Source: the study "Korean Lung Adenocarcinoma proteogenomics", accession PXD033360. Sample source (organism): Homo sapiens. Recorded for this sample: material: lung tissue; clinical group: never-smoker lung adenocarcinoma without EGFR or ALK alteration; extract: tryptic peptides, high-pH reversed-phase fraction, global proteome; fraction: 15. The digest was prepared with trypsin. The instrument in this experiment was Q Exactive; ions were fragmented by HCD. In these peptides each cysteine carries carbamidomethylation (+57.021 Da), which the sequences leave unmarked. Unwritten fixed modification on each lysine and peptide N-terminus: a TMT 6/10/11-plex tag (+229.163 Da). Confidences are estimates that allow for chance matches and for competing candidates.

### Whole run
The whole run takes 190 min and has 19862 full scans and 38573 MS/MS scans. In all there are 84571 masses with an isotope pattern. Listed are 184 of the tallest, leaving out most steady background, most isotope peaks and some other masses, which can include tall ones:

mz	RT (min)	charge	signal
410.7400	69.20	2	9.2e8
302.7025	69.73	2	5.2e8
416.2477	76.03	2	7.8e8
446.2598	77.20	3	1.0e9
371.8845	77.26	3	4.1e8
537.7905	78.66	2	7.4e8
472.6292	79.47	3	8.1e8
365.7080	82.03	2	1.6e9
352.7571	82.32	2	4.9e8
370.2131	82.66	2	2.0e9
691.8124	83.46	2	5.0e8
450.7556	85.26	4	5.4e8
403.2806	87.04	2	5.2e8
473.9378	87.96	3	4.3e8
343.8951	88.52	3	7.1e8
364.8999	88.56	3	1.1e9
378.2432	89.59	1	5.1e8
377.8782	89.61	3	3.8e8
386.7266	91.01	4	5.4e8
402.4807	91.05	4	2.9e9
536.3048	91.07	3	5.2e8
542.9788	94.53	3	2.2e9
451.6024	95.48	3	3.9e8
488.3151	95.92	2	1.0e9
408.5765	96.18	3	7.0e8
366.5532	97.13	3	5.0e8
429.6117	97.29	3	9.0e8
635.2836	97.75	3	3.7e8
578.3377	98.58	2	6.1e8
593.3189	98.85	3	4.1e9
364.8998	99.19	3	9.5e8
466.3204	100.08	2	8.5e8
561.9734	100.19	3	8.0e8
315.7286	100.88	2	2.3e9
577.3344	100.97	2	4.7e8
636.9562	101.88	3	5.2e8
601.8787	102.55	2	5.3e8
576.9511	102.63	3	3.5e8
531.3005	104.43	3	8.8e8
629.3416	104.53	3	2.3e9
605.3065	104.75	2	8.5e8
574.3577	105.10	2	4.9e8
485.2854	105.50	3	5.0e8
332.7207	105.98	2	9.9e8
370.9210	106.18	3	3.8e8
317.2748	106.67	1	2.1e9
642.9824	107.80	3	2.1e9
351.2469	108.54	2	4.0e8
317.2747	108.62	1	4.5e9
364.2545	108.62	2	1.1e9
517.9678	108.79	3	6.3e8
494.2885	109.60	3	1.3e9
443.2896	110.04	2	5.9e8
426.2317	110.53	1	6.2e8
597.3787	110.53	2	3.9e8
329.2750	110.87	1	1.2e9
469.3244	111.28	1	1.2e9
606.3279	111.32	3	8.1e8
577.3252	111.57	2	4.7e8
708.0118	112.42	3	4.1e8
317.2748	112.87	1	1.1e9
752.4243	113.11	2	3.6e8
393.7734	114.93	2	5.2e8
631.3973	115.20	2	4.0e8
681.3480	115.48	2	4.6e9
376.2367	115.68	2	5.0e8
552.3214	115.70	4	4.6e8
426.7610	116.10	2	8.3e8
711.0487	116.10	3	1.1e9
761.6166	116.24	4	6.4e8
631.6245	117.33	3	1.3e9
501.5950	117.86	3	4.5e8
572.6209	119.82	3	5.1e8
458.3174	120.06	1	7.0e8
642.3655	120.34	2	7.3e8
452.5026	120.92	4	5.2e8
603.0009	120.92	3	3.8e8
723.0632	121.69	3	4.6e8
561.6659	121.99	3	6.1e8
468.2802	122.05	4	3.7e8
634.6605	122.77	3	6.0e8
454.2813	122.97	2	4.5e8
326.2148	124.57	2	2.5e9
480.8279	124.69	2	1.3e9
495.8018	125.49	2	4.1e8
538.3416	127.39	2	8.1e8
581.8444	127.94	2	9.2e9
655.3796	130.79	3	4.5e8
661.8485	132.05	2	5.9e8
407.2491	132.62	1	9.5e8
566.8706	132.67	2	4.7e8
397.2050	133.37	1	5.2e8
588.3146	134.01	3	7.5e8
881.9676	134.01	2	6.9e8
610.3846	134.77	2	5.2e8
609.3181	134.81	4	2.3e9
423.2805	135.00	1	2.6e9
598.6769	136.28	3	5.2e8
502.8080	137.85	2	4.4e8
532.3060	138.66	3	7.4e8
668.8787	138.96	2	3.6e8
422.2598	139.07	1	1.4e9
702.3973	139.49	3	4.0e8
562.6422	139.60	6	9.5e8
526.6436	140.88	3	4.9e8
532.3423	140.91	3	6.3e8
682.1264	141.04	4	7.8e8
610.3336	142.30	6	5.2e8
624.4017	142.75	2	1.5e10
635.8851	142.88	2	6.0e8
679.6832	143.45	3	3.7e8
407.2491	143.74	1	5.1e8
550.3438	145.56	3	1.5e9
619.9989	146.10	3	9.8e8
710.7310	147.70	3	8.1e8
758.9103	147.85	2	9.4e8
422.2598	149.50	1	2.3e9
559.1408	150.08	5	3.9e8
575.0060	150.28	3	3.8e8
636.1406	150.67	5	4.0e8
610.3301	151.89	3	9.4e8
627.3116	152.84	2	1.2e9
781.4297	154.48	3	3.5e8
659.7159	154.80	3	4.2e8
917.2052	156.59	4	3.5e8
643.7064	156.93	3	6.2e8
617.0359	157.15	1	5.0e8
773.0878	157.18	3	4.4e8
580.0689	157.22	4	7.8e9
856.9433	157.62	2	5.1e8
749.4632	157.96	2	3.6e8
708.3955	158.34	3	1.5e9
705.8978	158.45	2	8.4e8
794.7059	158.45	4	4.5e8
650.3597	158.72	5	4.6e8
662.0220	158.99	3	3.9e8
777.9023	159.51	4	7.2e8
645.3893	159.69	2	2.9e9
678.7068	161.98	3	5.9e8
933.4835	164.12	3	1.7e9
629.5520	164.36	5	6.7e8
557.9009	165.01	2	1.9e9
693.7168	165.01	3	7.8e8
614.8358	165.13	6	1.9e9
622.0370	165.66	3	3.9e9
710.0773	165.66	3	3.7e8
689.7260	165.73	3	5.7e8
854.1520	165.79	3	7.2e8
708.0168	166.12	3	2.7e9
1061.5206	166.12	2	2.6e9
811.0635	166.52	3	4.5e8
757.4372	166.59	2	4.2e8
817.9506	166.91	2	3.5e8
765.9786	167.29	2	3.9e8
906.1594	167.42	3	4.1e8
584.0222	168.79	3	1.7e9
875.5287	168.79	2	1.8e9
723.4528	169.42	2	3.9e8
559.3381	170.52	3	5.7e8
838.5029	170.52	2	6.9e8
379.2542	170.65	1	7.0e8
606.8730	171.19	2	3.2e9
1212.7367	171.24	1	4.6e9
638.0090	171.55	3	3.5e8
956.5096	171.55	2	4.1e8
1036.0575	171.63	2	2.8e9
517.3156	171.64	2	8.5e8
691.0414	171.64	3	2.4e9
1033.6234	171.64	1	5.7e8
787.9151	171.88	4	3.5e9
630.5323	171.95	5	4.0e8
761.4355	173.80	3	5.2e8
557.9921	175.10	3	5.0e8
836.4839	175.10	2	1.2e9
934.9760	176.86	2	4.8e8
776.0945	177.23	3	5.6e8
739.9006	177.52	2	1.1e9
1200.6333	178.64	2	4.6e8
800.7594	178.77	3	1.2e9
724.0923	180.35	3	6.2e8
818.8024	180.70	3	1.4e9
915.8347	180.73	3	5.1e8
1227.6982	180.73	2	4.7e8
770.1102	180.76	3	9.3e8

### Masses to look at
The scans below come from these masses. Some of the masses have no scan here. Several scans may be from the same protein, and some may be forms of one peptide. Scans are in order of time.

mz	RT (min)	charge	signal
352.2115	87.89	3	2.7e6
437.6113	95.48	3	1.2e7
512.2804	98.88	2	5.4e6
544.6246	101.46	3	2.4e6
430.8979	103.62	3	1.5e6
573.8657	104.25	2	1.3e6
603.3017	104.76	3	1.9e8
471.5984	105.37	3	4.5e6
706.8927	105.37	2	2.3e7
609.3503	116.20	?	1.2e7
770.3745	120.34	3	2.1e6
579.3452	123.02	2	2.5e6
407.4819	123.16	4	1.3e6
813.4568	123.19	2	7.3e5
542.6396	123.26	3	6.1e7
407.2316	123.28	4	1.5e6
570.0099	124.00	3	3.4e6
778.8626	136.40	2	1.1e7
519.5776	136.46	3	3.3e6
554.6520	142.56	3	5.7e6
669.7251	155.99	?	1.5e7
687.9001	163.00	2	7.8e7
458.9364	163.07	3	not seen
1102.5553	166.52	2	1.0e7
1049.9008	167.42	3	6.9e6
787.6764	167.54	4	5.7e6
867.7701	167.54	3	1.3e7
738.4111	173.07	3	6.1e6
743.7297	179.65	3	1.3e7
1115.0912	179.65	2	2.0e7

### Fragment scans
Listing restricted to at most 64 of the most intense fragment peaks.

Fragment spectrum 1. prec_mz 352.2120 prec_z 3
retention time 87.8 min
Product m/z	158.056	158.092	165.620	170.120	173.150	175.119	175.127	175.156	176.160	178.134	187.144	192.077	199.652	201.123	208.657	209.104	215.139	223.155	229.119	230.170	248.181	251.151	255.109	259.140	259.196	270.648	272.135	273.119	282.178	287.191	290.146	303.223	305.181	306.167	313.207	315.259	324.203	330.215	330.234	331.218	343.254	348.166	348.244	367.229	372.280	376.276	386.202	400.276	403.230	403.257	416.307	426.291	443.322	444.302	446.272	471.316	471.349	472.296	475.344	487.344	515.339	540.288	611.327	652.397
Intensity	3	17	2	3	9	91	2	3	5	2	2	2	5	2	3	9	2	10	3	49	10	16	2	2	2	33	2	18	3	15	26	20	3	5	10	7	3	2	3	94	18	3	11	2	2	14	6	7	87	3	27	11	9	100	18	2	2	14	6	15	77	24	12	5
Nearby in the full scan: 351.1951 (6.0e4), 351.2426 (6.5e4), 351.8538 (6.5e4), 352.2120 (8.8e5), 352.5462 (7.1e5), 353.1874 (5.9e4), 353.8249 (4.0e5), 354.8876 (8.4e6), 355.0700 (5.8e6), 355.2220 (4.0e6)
Sequence: TIAHLDR
Confidence: 99%
Peak labels:
mz,ion
158.092,y_1-NH3+
175.119,y_1+
201.123,int LD-CO
209.104,int AH
223.155,int HL-CO
229.119,int LD
230.170,intact tag
251.151,int HL
270.648,y_4++
272.135,y_2-H2O+
273.119,y_2-NH3+
290.146,y_2+
303.223,a_1+
306.167,y_5++
331.218,b_1+
386.202,y_3-NH3+
403.230,y_3+
416.307,a_2+
426.291,b_2-H2O+
444.302,b_2+
487.344,a_3+
515.339,b_3+
540.288,y_4+
611.327,y_5+
652.397,b_4+

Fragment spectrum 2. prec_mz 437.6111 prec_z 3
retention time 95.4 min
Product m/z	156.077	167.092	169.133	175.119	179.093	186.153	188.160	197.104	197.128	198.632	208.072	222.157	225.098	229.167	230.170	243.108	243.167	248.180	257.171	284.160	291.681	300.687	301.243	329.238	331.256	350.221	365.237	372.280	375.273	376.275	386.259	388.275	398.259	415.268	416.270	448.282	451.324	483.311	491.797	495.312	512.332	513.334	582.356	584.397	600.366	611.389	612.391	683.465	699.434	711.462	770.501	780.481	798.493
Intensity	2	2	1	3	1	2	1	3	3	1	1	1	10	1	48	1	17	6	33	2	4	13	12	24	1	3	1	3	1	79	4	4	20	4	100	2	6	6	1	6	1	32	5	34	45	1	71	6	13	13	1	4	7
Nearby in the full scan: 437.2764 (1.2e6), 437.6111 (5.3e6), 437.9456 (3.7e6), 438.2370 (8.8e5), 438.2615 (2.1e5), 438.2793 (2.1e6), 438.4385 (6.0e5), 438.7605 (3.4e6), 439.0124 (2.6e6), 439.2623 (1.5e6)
Sequence: VSPVVSHK
Confidence: 99%
Peak labels:
mz,ion
169.133,int PV-CO
197.104,int SH-CO
197.128,int PV
225.098,int SH
230.170,intact tag
257.171,y_2++
284.160,int SPV
291.681,y_3-H2O++
300.687,y_3++
301.243,a_1+
329.238,b_1+
350.221,y_4++
376.275,y_1+
388.275,a_2+
398.259,b_2-H2O+
416.270,b_2+
448.282,y_6++
491.797,y_7++
495.312,b_3-H2O+
513.334,y_2+
582.356,y_3-H2O+
584.397,a_4+
600.366,y_3+
612.391,b_4+
683.465,a_5+
699.434,y_4+
711.462,b_5+
770.501,a_6+
780.481,b_6-H2O+
798.493,b_6+

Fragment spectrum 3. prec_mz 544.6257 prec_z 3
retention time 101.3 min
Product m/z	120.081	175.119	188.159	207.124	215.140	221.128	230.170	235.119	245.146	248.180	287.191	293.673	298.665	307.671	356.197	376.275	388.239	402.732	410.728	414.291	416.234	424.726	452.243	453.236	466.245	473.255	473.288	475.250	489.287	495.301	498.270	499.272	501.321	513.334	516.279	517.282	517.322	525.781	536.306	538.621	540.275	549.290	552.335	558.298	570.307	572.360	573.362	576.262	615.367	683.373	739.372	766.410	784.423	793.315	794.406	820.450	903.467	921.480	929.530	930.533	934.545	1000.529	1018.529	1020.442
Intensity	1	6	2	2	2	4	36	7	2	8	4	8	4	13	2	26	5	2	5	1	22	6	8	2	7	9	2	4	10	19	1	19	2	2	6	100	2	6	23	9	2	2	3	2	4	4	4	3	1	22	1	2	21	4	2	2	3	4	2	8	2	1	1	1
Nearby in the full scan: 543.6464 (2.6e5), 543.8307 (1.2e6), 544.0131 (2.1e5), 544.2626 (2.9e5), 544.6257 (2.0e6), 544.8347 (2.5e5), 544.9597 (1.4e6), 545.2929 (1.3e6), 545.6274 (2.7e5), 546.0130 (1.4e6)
Sequence: GETPPHTFCK
Confidence: 99%
Peak labels:
mz,ion
120.081,imm(F)
207.124,int PH-CO
230.170,intact tag
235.119,int PH
287.191,b_1+
376.275,y_1+
388.239,a_2+
416.234,b_2+
424.726,b_6++
452.243,y_5-H2O++
466.245,b_7-H2O++
475.250,b_7++
489.287,a_3+
499.272,b_3-H2O+
517.282,b_3+
536.306,y_2+
538.621,p-H2O+++
549.290,y_7-H2O++
558.298,y_7++
683.373,y_3+
766.410,y_4-H2O+
784.423,y_4+
903.467,y_5-H2O+
921.480,y_5+
1000.529,y_6-H2O+
1018.529,y_6+

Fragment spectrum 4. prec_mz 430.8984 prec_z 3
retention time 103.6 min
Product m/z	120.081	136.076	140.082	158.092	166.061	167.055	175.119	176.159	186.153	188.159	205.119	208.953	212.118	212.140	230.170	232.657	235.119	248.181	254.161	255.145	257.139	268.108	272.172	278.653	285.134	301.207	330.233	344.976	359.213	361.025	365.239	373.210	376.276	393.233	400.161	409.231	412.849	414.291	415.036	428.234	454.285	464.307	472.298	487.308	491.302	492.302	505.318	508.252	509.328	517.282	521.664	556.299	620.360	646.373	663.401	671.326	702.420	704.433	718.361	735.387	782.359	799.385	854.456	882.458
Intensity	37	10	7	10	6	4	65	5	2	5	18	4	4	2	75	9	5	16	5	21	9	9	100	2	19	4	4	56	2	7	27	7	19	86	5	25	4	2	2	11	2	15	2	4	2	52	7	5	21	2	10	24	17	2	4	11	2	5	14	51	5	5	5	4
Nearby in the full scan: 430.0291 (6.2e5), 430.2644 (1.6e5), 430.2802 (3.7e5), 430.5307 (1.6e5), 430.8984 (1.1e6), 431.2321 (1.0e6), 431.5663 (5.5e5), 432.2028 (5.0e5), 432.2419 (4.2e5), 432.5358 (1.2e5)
Sequence: YVQDFHPR
Confidence: 99%
Peak labels:
mz,ion
120.081,imm(F)
136.076,imm(Y)
158.092,y_1-NH3+
175.119,y_1+
205.119,y_3++
230.170,intact tag
235.119,int HP
254.161,y_2-H2O+
255.145,y_2-NH3+
257.139,int FH-CO
272.172,y_2+
278.653,y_4++
285.134,int FH
365.239,a_1+
393.233,b_1+
400.161,int DFH
409.231,y_3+
464.307,a_2+
492.302,b_2+
556.299,y_4+
620.360,b_3+
671.326,y_5+
718.361,b_4-NH3+
735.387,b_4+
782.359,y_6-NH3+
799.385,y_6+
854.456,a_5+
882.458,b_5+

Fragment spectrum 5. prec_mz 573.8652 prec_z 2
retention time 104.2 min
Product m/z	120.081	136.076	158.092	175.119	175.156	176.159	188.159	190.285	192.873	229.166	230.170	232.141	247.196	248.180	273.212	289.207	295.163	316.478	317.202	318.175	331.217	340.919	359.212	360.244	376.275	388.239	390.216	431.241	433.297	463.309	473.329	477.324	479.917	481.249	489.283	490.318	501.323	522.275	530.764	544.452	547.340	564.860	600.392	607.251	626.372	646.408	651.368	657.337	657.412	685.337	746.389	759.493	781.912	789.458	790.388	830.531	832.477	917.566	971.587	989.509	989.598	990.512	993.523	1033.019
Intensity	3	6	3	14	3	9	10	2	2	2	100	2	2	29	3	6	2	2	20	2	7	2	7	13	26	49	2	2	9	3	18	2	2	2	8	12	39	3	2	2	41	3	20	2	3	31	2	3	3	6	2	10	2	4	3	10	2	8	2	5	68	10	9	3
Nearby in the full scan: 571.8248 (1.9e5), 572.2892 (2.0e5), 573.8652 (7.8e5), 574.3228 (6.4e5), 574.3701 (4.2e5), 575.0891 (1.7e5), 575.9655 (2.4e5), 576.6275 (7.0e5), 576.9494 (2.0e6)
Sequence: SAIVGGGK
Confidence: 99%
Peak labels:
mz,ion
230.170,intact tag
289.207,a_1+
317.202,b_1+
360.244,a_2+
376.275,y_1+
388.239,b_2+
433.297,y_2+
473.329,a_3+
490.318,y_3+
501.323,b_3+
547.340,y_4+
564.860,p-H2O++
600.392,b_4+
646.408,y_5+
657.412,b_5+
759.493,y_6+
830.531,y_7+

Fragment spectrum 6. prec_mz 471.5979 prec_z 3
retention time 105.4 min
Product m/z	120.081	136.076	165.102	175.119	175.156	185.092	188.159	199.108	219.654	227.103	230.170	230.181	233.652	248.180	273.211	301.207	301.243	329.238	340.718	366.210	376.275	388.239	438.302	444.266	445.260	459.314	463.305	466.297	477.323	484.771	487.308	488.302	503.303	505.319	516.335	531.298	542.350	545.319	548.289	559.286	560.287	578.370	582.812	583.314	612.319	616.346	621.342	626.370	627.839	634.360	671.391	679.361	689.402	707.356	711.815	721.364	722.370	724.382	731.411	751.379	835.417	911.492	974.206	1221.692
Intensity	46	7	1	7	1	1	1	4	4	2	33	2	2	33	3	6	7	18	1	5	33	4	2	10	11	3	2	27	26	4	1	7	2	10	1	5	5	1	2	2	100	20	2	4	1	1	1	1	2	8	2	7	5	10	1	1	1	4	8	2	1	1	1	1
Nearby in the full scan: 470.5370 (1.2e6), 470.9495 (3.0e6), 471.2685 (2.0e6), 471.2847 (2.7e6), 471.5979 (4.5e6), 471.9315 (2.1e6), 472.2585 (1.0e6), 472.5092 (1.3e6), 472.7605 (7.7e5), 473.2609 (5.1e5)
Sequence: ASGDFQTTK
Confidence: 99%
Peak labels:
mz,ion
120.081,imm(F)
230.170,intact tag
273.211,a_1+
301.207,b_1+
376.275,y_1+
388.239,b_2+
445.260,b_3+
459.314,y_2-H2O+
477.323,y_2+
560.287,b_4+
578.370,y_3+
679.361,a_5+
689.402,y_4-NH3+
707.356,b_5+
835.417,b_6+

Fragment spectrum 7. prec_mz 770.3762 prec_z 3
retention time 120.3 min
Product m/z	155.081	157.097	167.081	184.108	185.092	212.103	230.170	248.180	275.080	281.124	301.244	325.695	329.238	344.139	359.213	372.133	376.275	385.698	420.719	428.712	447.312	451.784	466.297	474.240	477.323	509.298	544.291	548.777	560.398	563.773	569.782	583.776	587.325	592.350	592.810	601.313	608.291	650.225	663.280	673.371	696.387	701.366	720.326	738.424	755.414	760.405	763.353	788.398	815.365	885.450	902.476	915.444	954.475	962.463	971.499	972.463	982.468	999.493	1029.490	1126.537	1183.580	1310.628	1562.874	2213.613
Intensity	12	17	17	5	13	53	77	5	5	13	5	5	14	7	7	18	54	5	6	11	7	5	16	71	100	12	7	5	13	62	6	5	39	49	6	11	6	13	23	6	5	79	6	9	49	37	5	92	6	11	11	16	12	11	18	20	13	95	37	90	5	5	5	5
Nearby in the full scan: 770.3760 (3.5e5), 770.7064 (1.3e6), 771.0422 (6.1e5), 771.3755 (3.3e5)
Sequence: EDLNSPNPSPGGCYDTK
Confidence: 99%
Peak labels:
mz,ion
155.081,int PG
157.097,int SP-CO
167.081,int SP-H2O
184.108,int PN-CO
185.092,int SP
212.103,int PN
230.170,intact tag
275.080,int GGC
359.213,b_1+
372.133,int PGGC
376.275,y_1+
474.240,b_2+
477.323,y_2+
563.773,y_8++
587.325,b_3+
592.350,y_3+
650.225,int PGGCYD
673.371,a_4+
701.366,b_4+
755.414,y_4+
760.405,a_5+
788.398,b_5+
885.450,b_6+
915.444,y_5+
971.499,a_7+
972.463,y_6+
982.468,b_7-NH3+
999.493,b_7+
1029.490,y_7+
1126.537,y_8+
1183.580,b_9+
1310.628,y_10+

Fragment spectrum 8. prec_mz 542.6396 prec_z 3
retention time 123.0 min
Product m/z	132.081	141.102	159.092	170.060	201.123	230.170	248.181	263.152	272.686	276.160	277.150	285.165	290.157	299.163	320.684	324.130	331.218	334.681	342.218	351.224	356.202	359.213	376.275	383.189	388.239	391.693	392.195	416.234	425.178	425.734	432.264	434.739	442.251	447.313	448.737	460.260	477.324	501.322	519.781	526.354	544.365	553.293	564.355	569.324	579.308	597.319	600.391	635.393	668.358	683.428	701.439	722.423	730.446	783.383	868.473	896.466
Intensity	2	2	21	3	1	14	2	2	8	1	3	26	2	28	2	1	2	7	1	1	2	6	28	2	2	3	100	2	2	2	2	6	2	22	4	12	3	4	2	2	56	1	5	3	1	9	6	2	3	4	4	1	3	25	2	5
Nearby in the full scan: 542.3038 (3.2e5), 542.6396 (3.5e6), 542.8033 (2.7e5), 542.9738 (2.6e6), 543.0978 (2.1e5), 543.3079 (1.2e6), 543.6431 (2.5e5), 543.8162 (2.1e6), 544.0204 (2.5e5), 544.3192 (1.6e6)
Sequence: ETHADLWPAK
Confidence: 99%
Peak labels:
mz,ion
159.092,imm(W)
230.170,intact tag
272.686,y_3++
290.157,b_3-H2O++
299.163,b_3++
324.130,int HAD
331.218,a_1+
334.681,b_4++
359.213,b_1+
376.275,y_1+
383.189,b_5-H2O++
392.195,b_5++
425.178,int THAD
432.264,a_2+
442.251,b_2-H2O+
447.313,y_2+
448.737,b_6++
460.260,b_2+
526.354,y_3-H2O+
544.365,y_3+
569.324,a_3+
579.308,b_3-H2O+
597.319,b_3+
668.358,b_4+
730.446,y_4+
783.383,b_5+
868.473,a_6+
896.466,b_6+

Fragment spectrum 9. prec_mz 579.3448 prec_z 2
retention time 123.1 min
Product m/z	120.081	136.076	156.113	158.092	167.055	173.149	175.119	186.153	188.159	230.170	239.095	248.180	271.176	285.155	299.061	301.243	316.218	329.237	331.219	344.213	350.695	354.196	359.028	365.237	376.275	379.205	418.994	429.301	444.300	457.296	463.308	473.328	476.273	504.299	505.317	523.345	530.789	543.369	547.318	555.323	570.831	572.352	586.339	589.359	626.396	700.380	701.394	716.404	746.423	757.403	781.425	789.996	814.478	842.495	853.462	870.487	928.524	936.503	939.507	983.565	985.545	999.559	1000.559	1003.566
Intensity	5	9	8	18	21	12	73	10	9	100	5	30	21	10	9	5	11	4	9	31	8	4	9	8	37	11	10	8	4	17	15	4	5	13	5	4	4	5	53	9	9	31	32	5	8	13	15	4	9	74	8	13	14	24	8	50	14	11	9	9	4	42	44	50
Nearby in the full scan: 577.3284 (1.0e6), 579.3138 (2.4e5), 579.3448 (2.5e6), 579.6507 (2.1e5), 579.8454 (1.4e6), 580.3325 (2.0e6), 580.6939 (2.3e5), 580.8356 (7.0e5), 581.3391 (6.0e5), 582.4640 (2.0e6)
Sequence: NIENGLIR
Confidence: 99%
Peak labels:
mz,ion
158.092,y_1-NH3+
175.119,y_1+
230.170,intact tag
271.176,y_2-NH3+
285.155,int NGL
316.218,a_1+
344.213,b_1+
429.301,a_2+
457.296,b_2+
555.323,y_5-NH3+
570.831,p-NH3++
572.352,y_5+
586.339,b_3+
700.380,b_4+
701.394,y_6+
757.403,b_5+
814.478,y_7+
842.495,a_6+
853.462,b_6-NH3+
870.487,b_6+
983.565,b_7+

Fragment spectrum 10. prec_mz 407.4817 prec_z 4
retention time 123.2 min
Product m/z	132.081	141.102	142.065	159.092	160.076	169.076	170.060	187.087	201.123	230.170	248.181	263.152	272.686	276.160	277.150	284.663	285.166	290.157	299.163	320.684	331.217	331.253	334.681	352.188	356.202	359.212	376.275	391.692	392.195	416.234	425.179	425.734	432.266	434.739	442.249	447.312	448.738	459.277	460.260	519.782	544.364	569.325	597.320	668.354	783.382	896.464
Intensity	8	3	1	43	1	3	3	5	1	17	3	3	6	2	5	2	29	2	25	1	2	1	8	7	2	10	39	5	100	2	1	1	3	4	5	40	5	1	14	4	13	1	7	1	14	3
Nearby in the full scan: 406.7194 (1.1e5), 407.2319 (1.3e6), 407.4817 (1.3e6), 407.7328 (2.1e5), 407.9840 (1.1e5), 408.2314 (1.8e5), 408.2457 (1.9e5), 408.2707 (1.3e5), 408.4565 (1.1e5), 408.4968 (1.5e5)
Sequence: ETHADLWPAK isolated at M+1
Confidence: 99%
Peak labels:
mz,ion
159.092,imm(W)
230.170,intact tag
272.686,y_3++
290.157,b_3-H2O++
299.163,b_3++
331.217,a_1+
334.681,b_4++
359.212,b_1+
376.275,y_1+
392.195,b_5++
425.179,int THAD
432.266,a_2+
442.249,b_2-H2O+
447.312,y_2+
448.738,b_6++
460.260,b_2+
544.364,y_3+
569.325,a_3+
597.320,b_3+
668.354,b_4+
783.382,b_5+
896.464,b_6+

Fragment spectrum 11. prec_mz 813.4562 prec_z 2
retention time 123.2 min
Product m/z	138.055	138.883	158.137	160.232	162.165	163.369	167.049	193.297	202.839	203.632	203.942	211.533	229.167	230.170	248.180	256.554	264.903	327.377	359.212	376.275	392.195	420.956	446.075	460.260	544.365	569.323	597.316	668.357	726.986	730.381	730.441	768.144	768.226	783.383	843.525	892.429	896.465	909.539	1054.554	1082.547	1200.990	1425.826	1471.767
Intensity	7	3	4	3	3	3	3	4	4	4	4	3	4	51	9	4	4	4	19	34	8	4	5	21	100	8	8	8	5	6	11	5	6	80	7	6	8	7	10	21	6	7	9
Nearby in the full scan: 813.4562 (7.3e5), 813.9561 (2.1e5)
Same neutral mass as scan 8, in a different charge state and at about the same time. Shared peaks include scan 8's b_3+, b_4+, b_5+, b_5++, b_6+, y_1+, y_3+ and y_4+.
Sequence: ETHADLWPAK
Confidence: 99%
Peak labels:
mz,ion
230.170,intact tag
359.212,b_1+
376.275,y_1+
392.195,b_5++
460.260,b_2+
544.365,y_3+
569.323,a_3+
597.316,b_3+
668.357,b_4+
730.441,y_4+
783.383,b_5+
843.525,y_5+
896.465,b_6+
1054.554,a_7+
1082.547,b_7+

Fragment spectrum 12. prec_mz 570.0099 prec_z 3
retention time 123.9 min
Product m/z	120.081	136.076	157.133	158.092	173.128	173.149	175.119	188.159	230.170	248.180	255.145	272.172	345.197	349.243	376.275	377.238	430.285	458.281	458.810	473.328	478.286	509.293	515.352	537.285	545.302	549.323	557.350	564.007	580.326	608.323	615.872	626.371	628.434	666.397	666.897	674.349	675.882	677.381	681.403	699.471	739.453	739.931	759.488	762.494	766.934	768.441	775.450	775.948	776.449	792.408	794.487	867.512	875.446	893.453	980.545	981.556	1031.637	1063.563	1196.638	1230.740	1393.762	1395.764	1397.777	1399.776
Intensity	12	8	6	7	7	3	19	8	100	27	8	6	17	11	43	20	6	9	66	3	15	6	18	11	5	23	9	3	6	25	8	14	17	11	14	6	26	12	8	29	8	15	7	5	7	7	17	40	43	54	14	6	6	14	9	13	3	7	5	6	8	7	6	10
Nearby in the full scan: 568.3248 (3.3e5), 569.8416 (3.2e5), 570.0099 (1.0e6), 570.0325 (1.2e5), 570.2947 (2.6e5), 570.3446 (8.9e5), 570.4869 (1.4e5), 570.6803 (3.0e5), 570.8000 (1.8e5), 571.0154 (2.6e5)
Sequence: FTAQDTVAIRK
Confidence: 99%
Peak labels:
mz,ion
120.081,imm(F)
230.170,intact tag
349.243,a_1+
376.275,y_1+
377.238,b_1+
458.810,y_6++
478.286,b_2+
515.352,y_2-NH3+
549.323,b_3+
564.007,p-H2O+++
615.872,y_9++
628.434,y_3-NH3+
666.397,y_10++
666.897,y_10++ isotope
677.381,b_4+
699.471,y_4-NH3+
792.408,b_5+
875.446,b_6-H2O+
893.453,b_6+
1031.637,y_7+
1063.563,b_8+
1230.740,y_9+
Likely interfering peptide: SGYAIQADEEQLR (3+, m/z 570.30): y_1+ 175.119, b_3+ 537.285, y_4+ 545.302, b_4+ 608.323, y_5+ 674.349

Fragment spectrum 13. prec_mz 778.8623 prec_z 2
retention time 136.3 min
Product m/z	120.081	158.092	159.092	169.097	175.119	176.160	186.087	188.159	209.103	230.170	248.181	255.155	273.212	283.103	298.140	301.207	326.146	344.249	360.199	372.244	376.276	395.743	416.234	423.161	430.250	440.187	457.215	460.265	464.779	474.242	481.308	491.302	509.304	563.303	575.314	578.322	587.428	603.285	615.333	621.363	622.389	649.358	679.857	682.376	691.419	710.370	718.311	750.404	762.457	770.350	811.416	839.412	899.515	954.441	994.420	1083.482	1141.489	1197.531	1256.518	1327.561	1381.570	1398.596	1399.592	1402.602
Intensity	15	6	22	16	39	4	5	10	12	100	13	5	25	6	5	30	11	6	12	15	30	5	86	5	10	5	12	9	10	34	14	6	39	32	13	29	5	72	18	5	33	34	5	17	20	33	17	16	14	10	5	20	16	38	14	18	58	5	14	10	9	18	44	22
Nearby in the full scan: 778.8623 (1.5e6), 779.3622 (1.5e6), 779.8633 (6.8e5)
Sequence: ADFFEDENGQR
Confidence: 99%
Peak labels:
mz,ion
120.081,imm(F)
158.092,y_1-NH3+
175.119,y_1+
186.087,int GQ
230.170,intact tag
273.212,a_1+
301.207,b_1+
360.199,y_3+
416.234,b_2+
457.215,y_4-NH3+
474.242,y_4+
563.303,b_3+
603.285,y_5+
682.376,a_4+
710.370,b_4+
718.311,y_6+
770.350,p-NH3++
811.416,a_5+
839.412,b_5+
954.441,b_6+
994.420,y_8+
1083.482,b_7+
1141.489,y_9+
1197.531,b_8+
1256.518,y_10+

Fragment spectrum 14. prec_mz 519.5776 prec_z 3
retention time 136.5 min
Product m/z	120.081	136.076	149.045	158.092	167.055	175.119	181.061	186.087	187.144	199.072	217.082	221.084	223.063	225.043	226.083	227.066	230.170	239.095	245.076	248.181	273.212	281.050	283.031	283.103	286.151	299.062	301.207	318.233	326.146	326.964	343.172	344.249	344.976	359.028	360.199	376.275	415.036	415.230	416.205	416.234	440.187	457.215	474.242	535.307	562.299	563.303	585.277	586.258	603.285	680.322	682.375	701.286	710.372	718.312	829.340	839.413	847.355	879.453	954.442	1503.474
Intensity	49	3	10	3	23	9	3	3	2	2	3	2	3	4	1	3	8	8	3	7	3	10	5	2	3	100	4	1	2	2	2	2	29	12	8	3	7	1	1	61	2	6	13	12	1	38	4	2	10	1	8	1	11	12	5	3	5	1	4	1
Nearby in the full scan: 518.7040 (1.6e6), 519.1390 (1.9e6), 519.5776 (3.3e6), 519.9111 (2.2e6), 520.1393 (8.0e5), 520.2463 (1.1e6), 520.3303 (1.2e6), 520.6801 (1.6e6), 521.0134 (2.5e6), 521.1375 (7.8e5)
The same neutral mass as scan 13, at another charge and at about the same time. Recurring here: scan 13's b_4+, b_5+, b_6+, y_1+, y_3+, y_4+, y_5+ and y_6+.
Sequence: ADFFEDENGQR
Confidence: 99%
Peak labels:
mz,ion
120.081,imm(F)
158.092,y_1-NH3+
175.119,y_1+
186.087,int GQ
217.082,int ED-CO
227.066,int ED-H2O
230.170,intact tag
245.076,int ED
273.212,a_1+
286.151,y_2-NH3+
301.207,b_1+
343.172,y_3-NH3+
360.199,y_3+
416.234,b_2+
457.215,y_4-NH3+
474.242,y_4+
535.307,a_3+
563.303,b_3+
585.277,y_5-H2O+
586.258,y_5-NH3+
603.285,y_5+
682.375,a_4+
701.286,y_6-NH3+
710.372,b_4+
718.312,y_6+
829.340,y_7-H2O+
839.413,b_5+
847.355,y_7+
954.442,b_6+

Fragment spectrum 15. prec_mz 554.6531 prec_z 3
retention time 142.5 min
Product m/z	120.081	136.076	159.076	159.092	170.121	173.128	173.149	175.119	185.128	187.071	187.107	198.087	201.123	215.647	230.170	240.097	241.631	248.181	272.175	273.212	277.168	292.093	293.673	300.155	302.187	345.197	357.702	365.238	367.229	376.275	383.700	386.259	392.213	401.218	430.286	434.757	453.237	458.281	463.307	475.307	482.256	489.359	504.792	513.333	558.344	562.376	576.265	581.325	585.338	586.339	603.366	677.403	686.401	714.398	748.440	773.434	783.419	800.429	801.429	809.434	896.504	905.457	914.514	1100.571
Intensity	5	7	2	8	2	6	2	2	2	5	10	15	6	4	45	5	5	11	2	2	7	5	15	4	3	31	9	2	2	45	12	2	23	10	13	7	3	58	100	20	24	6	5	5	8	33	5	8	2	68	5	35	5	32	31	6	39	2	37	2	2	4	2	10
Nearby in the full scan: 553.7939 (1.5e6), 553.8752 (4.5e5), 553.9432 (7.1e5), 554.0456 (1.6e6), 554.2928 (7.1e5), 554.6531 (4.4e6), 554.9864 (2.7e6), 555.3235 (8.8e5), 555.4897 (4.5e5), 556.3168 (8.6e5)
Sequence: DIQQSLADVSK
Confidence: 99%
Peak labels:
mz,ion
159.076,int AD-CO
173.128,int SL-CO
185.128,int LA
187.071,int AD
187.107,int VS
201.123,int SL
230.170,intact tag
300.155,int LAD
345.197,b_1+
376.275,y_1+
430.286,a_2+
458.281,b_2+
463.307,y_2+
558.344,a_3+
562.376,y_3+
586.339,b_3+
677.403,y_4+
686.401,a_4+
714.398,b_4+
748.440,y_5+
773.434,a_5+
783.419,b_5-H2O+
801.429,b_5+
896.504,b_6-H2O+
914.514,b_6+
1100.571,b_8+

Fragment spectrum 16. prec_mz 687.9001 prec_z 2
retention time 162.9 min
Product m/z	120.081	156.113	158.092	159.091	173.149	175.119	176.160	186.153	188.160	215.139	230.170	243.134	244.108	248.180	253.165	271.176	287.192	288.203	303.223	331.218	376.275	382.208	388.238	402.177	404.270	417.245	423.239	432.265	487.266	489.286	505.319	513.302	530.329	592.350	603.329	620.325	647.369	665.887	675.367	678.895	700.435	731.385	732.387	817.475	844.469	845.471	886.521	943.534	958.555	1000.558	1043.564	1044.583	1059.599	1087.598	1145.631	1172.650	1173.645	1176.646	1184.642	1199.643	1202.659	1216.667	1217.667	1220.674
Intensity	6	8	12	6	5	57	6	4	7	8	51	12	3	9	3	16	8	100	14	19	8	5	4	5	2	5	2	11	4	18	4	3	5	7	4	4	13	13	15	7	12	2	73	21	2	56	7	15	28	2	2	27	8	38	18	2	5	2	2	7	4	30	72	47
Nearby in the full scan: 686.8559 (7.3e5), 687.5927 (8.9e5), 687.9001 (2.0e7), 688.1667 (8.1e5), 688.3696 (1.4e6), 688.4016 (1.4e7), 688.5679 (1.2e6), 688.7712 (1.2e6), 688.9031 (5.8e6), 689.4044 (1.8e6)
Sequence: TTGWGILEIR
Confidence: 99%
Peak labels:
mz,ion
158.092,y_1-NH3+
159.091,imm(W)
175.119,y_1+
215.139,int LE-CO
230.170,intact tag
243.134,int LE
244.108,int GW
271.176,y_2-NH3+
288.203,y_2+
303.223,a_1+
331.218,b_1+
402.177,int TGWG
404.270,a_2+
417.245,y_3+
432.265,b_2+
489.286,b_3+
513.302,y_4-NH3+
530.329,y_4+
647.369,a_4+
675.367,b_4+
678.895,p-H2O++
700.435,y_6+
732.387,b_5+
817.475,a_6+
845.471,b_6+
886.521,y_7+
943.534,y_8+
958.555,b_7+
1044.583,y_9+
1059.599,a_8+
1087.598,b_8+

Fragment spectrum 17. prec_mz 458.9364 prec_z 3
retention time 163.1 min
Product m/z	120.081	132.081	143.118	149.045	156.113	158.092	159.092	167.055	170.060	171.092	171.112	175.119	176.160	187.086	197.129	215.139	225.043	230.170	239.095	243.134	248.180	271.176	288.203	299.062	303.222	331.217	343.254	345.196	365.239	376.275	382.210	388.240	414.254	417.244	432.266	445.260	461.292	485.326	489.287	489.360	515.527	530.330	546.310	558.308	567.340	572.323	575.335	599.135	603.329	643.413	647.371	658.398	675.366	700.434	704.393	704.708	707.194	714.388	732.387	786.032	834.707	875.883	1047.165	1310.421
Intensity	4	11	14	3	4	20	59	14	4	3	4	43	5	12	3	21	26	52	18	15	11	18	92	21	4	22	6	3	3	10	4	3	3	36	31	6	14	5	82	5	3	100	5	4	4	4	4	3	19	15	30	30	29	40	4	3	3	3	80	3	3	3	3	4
The same neutral mass as scan 16, in a different charge state and at about the same time. The peaks in common include that scan's b_3+, b_4+, b_5+, y_1+, y_2+, y_3+, y_4+ and y_6+.
Sequence: TTGWGILEIR
Confidence: 99%
Peak labels:
mz,ion
143.118,int GI-CO
158.092,y_1-NH3+
159.092,imm(W)
171.112,int GI
175.119,y_1+
215.139,int LE-CO
230.170,intact tag
243.134,int LE
271.176,y_2-NH3+
288.203,y_2+
303.222,a_1+
331.217,b_1+
414.254,b_2-H2O+
417.244,y_3+
432.266,b_2+
461.292,a_3+
489.287,b_3+
530.330,y_4+
643.413,y_5+
647.371,a_4+
675.366,b_4+
700.434,y_6+
704.393,a_5+
732.387,b_5+

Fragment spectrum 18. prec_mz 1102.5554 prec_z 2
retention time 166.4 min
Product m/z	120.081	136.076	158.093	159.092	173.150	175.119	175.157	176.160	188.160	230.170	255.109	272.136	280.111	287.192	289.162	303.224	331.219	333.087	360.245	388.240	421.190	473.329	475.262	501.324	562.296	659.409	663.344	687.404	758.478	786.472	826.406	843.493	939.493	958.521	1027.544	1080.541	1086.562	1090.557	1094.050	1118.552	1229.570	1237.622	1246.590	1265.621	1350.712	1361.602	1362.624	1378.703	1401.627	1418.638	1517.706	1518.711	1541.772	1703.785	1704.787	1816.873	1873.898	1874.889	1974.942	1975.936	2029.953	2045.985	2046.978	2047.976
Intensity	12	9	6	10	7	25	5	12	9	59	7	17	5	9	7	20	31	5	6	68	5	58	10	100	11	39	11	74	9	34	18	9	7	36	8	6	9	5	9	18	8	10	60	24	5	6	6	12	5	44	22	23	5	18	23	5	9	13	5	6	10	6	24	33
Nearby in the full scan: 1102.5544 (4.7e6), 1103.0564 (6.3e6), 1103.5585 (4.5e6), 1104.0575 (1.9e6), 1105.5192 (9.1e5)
Sequence: TGLWVGDCFIYTSSVNR
Confidence: 99%
Peak labels:
mz,ion
120.081,imm(F)
136.076,imm(Y)
158.093,y_1-NH3+
159.092,imm(W)
175.119,y_1+
230.170,intact tag
272.136,y_2-NH3+
289.162,y_2+
303.224,a_1+
331.219,b_1+
333.087,int GDC
360.245,a_2+
388.240,b_2+
421.190,int CFI
473.329,a_3+
475.262,y_4+
501.324,b_3+
562.296,y_5+
659.409,a_4+
663.344,y_6+
687.404,b_4+
758.478,a_5+
786.472,b_5+
826.406,y_7+
843.493,b_6+
939.493,y_8+
958.521,b_7+
1086.562,y_9+
1090.557,a_8+
1094.050,p-NH3++
1118.552,b_8+
1229.570,y_10-NH3+
1237.622,a_9+
1246.590,y_10+
1265.621,b_9+
1350.712,a_10+
1378.703,b_10+
1418.638,y_12+
1517.706,y_13+
1518.711,y_13+ isotope
1541.772,b_11+
1703.785,y_14+
1704.787,y_14+ isotope
1816.873,b_14+
1873.898,y_16+
1874.889,y_16+ isotope

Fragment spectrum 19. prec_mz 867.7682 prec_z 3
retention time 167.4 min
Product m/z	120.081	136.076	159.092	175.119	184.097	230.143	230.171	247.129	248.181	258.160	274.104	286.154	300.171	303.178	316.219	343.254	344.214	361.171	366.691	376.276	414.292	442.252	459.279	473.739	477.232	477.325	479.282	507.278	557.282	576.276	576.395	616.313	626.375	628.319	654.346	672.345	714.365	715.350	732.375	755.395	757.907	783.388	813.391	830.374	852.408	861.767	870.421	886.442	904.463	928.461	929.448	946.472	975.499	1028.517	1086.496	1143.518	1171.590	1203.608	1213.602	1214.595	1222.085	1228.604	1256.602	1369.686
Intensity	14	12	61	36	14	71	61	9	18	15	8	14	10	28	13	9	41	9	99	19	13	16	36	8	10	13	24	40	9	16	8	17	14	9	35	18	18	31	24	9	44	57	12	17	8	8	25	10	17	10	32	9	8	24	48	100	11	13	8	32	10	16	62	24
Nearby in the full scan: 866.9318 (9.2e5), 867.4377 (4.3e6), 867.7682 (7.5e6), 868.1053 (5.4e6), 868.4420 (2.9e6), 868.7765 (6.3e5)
Sequence: NYFESTDGLIWVVDSADRQR isolated at M+1
Confidence: 99%
Peak labels:
mz,ion
120.081,imm(F)
136.076,imm(Y)
159.092,imm(W)
175.119,y_1+
230.143,y_3++
230.171,intact tag
274.104,int TDG
286.154,y_2-NH3+
300.171,int IW
303.178,y_2+
316.219,a_1+
344.214,b_1+
366.691,y_6++
442.252,y_3-NH3+
459.279,y_3+
473.739,y_8++
479.282,a_2+
507.278,b_2+
557.282,y_4-NH3+
616.313,y_10++
628.319,y_5-NH3+
654.346,b_3+
714.365,y_6-H2O+
715.350,y_6-NH3+
732.375,y_6+
755.395,a_4+
757.907,y_13++
783.388,b_4+
830.374,y_7-NH3+
852.408,b_5-H2O+
861.767,p-NH3+++
870.421,b_5+
928.461,y_8-H2O+
929.448,y_8-NH3+
946.472,y_8+
1028.517,y_9-NH3+
1086.496,b_7+
1143.518,b_8+
1213.602,b_19++
1214.595,y_10-NH3+
1228.604,a_9+
1256.602,b_9+
1369.686,b_10+

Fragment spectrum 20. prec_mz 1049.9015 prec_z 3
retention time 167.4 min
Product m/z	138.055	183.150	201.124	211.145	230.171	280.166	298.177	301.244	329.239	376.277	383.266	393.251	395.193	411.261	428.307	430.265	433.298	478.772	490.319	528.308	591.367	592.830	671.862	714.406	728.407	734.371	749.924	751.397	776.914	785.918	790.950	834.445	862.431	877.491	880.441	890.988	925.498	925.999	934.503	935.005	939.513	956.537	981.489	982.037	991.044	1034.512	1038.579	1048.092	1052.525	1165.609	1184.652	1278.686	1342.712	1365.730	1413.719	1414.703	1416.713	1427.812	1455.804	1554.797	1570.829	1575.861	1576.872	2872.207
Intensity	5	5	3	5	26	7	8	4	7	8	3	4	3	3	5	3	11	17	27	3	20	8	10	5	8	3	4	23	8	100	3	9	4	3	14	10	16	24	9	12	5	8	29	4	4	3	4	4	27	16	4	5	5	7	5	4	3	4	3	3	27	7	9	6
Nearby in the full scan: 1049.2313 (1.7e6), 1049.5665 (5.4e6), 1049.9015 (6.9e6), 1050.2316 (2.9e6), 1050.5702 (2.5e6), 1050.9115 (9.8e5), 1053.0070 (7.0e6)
Sequence: VVQREDVETGLDPLSLLATECTGGK isolated at M+2
Confidence: 99%
Peak labels:
mz,ion
183.150,int PL-CO
201.124,int LS
211.145,int PL
230.171,intact tag
280.166,int PLS-H2O
298.177,int PLS
301.244,a_1+
329.239,b_1+
376.277,y_1+
411.261,int PLSL
428.307,b_2+
433.298,y_2+
478.772,b_6++
490.319,y_3+
528.308,b_7++
591.367,y_4+
592.830,b_8++
671.862,b_10++
728.407,b_11++
734.371,y_5-NH3+
751.397,y_5+
776.914,b_12-H2O++
785.918,b_12++
834.445,b_13++
862.431,y_6-H2O+
880.441,y_6+
890.988,b_14++
925.498,b_15-H2O++
925.999,b_15-H2O++ isotope
934.503,b_15++
935.005,b_15++ isotope
939.513,b_6-NH3+
956.537,b_6+
981.489,y_7+
982.037,b_16-H2O++
991.044,b_16++
1034.512,y_8-H2O+
1038.579,b_7-NH3+
1052.525,y_8+
1165.609,y_9+
1184.652,b_8+
1278.686,y_10+
1342.712,b_10+
1365.730,y_11+
1427.812,a_11+
1455.804,b_11+
1570.829,b_12+
1575.861,y_13+
1576.872,y_13+ isotope

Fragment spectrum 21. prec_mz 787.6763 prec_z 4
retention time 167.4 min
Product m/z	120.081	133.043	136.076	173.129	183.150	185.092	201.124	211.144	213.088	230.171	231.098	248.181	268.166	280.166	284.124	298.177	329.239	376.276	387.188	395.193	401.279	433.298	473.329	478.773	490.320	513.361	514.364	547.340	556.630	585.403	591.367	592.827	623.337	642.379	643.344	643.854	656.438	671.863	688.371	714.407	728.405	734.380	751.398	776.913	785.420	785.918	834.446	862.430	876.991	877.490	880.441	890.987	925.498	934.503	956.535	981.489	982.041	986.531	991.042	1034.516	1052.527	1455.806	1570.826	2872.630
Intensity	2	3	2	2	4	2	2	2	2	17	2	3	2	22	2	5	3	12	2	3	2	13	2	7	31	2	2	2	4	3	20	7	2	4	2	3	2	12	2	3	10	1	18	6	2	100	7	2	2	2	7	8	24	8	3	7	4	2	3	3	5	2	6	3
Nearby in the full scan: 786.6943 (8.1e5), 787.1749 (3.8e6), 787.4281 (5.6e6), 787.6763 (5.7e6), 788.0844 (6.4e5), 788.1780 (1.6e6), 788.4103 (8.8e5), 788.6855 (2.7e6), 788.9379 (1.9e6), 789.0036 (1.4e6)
Sequence: VVQREDVETGLDPLSLLATECTGGK isolated at M+2
Confidence: 99%
Peak labels:
mz,ion
133.043,imm(C(cam))
173.129,int LS-CO
183.150,int PL-CO
185.092,int DP-CO
201.124,int LS
211.144,int PL
213.088,int DP
230.171,intact tag
231.098,int ET
280.166,int PLS-H2O
298.177,int PLS
329.239,b_1+
376.276,y_1+
387.188,int VETG
433.298,y_2+
478.773,b_6++
490.320,y_3+
591.367,y_4+
592.827,b_8++
671.863,b_10++
728.405,b_11++
751.398,y_5+
776.913,b_12-H2O++
785.918,b_12++
834.446,b_13++
862.430,y_6-H2O+
880.441,y_6+
890.987,b_14++
925.498,b_15-H2O++
934.503,b_15++
956.535,b_6+
981.489,y_7+
982.041,b_16-H2O++
991.042,b_16++
1034.516,y_8-H2O+
1052.527,y_8+
1455.806,b_11+
1570.826,b_12+

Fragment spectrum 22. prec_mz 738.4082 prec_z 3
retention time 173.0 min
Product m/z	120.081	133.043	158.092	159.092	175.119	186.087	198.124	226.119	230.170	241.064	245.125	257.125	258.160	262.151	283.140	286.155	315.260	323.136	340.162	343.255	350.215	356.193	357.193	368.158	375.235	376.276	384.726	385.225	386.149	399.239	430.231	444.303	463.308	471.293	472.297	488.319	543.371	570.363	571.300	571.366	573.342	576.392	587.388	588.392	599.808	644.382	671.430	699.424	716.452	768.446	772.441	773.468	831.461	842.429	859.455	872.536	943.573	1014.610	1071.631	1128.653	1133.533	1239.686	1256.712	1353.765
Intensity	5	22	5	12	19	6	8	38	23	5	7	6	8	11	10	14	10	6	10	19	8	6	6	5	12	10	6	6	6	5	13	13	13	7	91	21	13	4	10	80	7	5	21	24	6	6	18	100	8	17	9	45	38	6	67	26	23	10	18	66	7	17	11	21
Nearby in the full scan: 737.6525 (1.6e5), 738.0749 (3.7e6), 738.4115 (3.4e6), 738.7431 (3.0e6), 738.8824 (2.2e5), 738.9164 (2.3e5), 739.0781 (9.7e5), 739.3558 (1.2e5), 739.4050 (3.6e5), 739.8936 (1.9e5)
Sequence: LEVQCPQGGAAVWVLLSR isolated at M+1
Confidence: 99%
Peak labels:
mz,ion
133.043,imm(C(cam))
158.092,y_1-NH3+
159.092,imm(W)
175.119,y_1+
186.087,int QG
198.124,int PQ-CO
226.119,int PQ
230.170,intact tag
245.125,y_2-NH3+
257.125,int GGAA
258.160,int VW-CO
262.151,y_2+
283.140,int PQG
286.155,int VW
315.260,a_1+
340.162,int PQGG
343.255,b_1+
357.193,int AVW
375.235,y_3+
385.225,int VWV
386.149,int QCP
399.239,int WVL
444.303,a_2+
471.293,y_4-NH3+
472.297,b_2+
488.319,y_4+
543.371,a_3+
570.363,y_5-NH3+
571.366,b_3+
587.388,y_5+
588.392,y_5+ isotope
671.430,a_4+
699.424,b_4+
773.468,y_6+
831.461,a_5+
842.429,b_5-NH3+
859.455,b_5+
872.536,y_7+
943.573,y_8+
1014.610,y_9+
1071.631,y_10+
1128.653,y_11+
1239.686,y_12-NH3+
1256.712,y_12+
1353.765,y_13+

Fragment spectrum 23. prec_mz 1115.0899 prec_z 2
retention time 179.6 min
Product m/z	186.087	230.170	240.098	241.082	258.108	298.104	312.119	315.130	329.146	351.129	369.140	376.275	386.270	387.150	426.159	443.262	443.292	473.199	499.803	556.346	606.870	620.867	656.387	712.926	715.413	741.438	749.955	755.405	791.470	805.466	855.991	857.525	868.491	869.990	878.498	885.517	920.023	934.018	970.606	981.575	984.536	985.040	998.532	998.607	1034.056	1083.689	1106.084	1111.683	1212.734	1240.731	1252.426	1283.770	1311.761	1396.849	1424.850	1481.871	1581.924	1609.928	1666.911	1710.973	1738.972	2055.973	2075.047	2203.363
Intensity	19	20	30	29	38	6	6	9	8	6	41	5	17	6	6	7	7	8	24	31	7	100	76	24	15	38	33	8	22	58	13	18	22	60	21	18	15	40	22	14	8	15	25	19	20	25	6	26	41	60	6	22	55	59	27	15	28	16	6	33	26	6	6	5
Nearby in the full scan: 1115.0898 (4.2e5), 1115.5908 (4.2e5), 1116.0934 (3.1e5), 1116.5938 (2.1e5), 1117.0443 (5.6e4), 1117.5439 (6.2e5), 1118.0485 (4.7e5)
Sequence: RTPMGLLLEALGQEQEAGS
Confidence: 99%
Peak labels:
mz,ion
186.087,int GQ
230.170,intact tag
240.098,int QE-H2O
258.108,int QE
315.130,int GQE
329.146,int QEA
369.140,int EQE-H2O
386.270,b_1+
387.150,int EQE
473.199,y_5-H2O+
620.867,b_9++
656.387,b_10++
712.926,b_11++
715.413,b_4+
741.438,b_12++
755.405,b_5-NH3+
805.466,b_13++
857.525,a_6+
868.491,b_6-NH3+
869.990,b_14++
885.517,b_6+
934.018,b_15++
970.606,a_7+
981.575,b_7-NH3+
998.532,b_16++
998.607,b_7+
1034.056,b_17++
1083.689,a_8+
1106.084,p-H2O++
1111.683,b_8+
1212.734,a_9+
1240.731,b_9+
1283.770,a_10+
1311.761,b_10+
1396.849,a_11+
1424.850,b_11+
1481.871,b_12+
1581.924,a_13+
1609.928,b_13+
1710.973,a_14+
1738.972,b_14+

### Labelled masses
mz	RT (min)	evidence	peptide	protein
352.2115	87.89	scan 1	TIAHLDR	COPB2
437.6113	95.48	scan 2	VSPVVSHK	ITGAV
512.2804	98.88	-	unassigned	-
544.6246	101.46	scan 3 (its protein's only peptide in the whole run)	GETPPHTFCK	DENND4C (rests on one peptide)
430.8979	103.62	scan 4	YVQDFHPR	SCO2
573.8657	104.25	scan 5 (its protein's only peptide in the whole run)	SAIVGGGK	KRT4 (or a close relative), a contaminant (rests on one peptide)
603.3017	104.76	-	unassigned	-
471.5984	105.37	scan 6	ASGDFQTTK	ITGAV
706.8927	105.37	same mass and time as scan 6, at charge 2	ASGDFQTTK	ITGAV
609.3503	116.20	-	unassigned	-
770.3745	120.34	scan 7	EDLNSPNPSPGGCYDTK	PLBD1
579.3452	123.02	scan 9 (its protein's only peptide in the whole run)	NIENGLIR	BRD8 (rests on one peptide)
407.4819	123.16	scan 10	ETHADLWPAK isolated at M+1	COPB2
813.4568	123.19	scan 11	ETHADLWPAK	COPB2
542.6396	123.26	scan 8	ETHADLWPAK	COPB2
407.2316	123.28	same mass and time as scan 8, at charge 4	ETHADLWPAK	COPB2
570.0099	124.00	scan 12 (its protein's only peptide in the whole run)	FTAQDTVAIRK	GIMAP5 (rests on one peptide)
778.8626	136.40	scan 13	ADFFEDENGQR	ACSL3
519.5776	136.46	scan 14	ADFFEDENGQR	ACSL3
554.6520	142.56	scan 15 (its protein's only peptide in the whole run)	DIQQSLADVSK	EXOC3 (rests on one peptide)
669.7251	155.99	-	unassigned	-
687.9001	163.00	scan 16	TTGWGILEIR	PLBD1
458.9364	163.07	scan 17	TTGWGILEIR	PLBD1
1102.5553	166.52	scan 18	TGLWVGDCFIYTSSVNR	COPB2
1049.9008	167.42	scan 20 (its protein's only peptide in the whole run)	VVQREDVETGLDPLSLLATECTGGK isolated at M+2	DENND4C (rests on one peptide)
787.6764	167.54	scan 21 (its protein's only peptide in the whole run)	VVQREDVETGLDPLSLLATECTGGK isolated at M+2	DENND4C (rests on one peptide)
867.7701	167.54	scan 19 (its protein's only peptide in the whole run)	NYFESTDGLIWVVDSADRQR isolated at M+1	ARL2 (rests on one peptide)
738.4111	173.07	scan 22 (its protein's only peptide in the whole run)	LEVQCPQGGAAVWVLLSR isolated at M+1	CAPN7 (rests on one peptide)
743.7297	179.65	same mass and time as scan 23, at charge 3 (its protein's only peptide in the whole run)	RTPMGLLLEALGQEQEAGS	PRAF2 (rests on one peptide)
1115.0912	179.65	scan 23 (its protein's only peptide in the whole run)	RTPMGLLLEALGQEQEAGS	PRAF2 (rests on one peptide)

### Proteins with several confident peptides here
- Scans 1, 8, 10, 11 and 18: 3 peptides of Coatomer subunit beta' (COPB2, P35606). These scans cover residues 526-542, 553-559 and 813-822 of its 906 residues.
- Scans 2 and 6: 2 peptides of Integrin alpha-V (ITGAV, P06756). These scans cover residues 352-360 and 756-763 of its 1048 residues.
- Scans 3, 20 and 21: 2 peptides of DENN domain-containing protein 4C (DENND4C, Q5VZ89). These scans cover residues 168-177 and 1191-1215 of its 1909 residues.
- Scans 7, 16 and 17: 2 peptides of Phospholipase B-like 1 (PLBD1, Q6P4A8). These scans cover residues 76-85 and 477-493 of its 553 residues.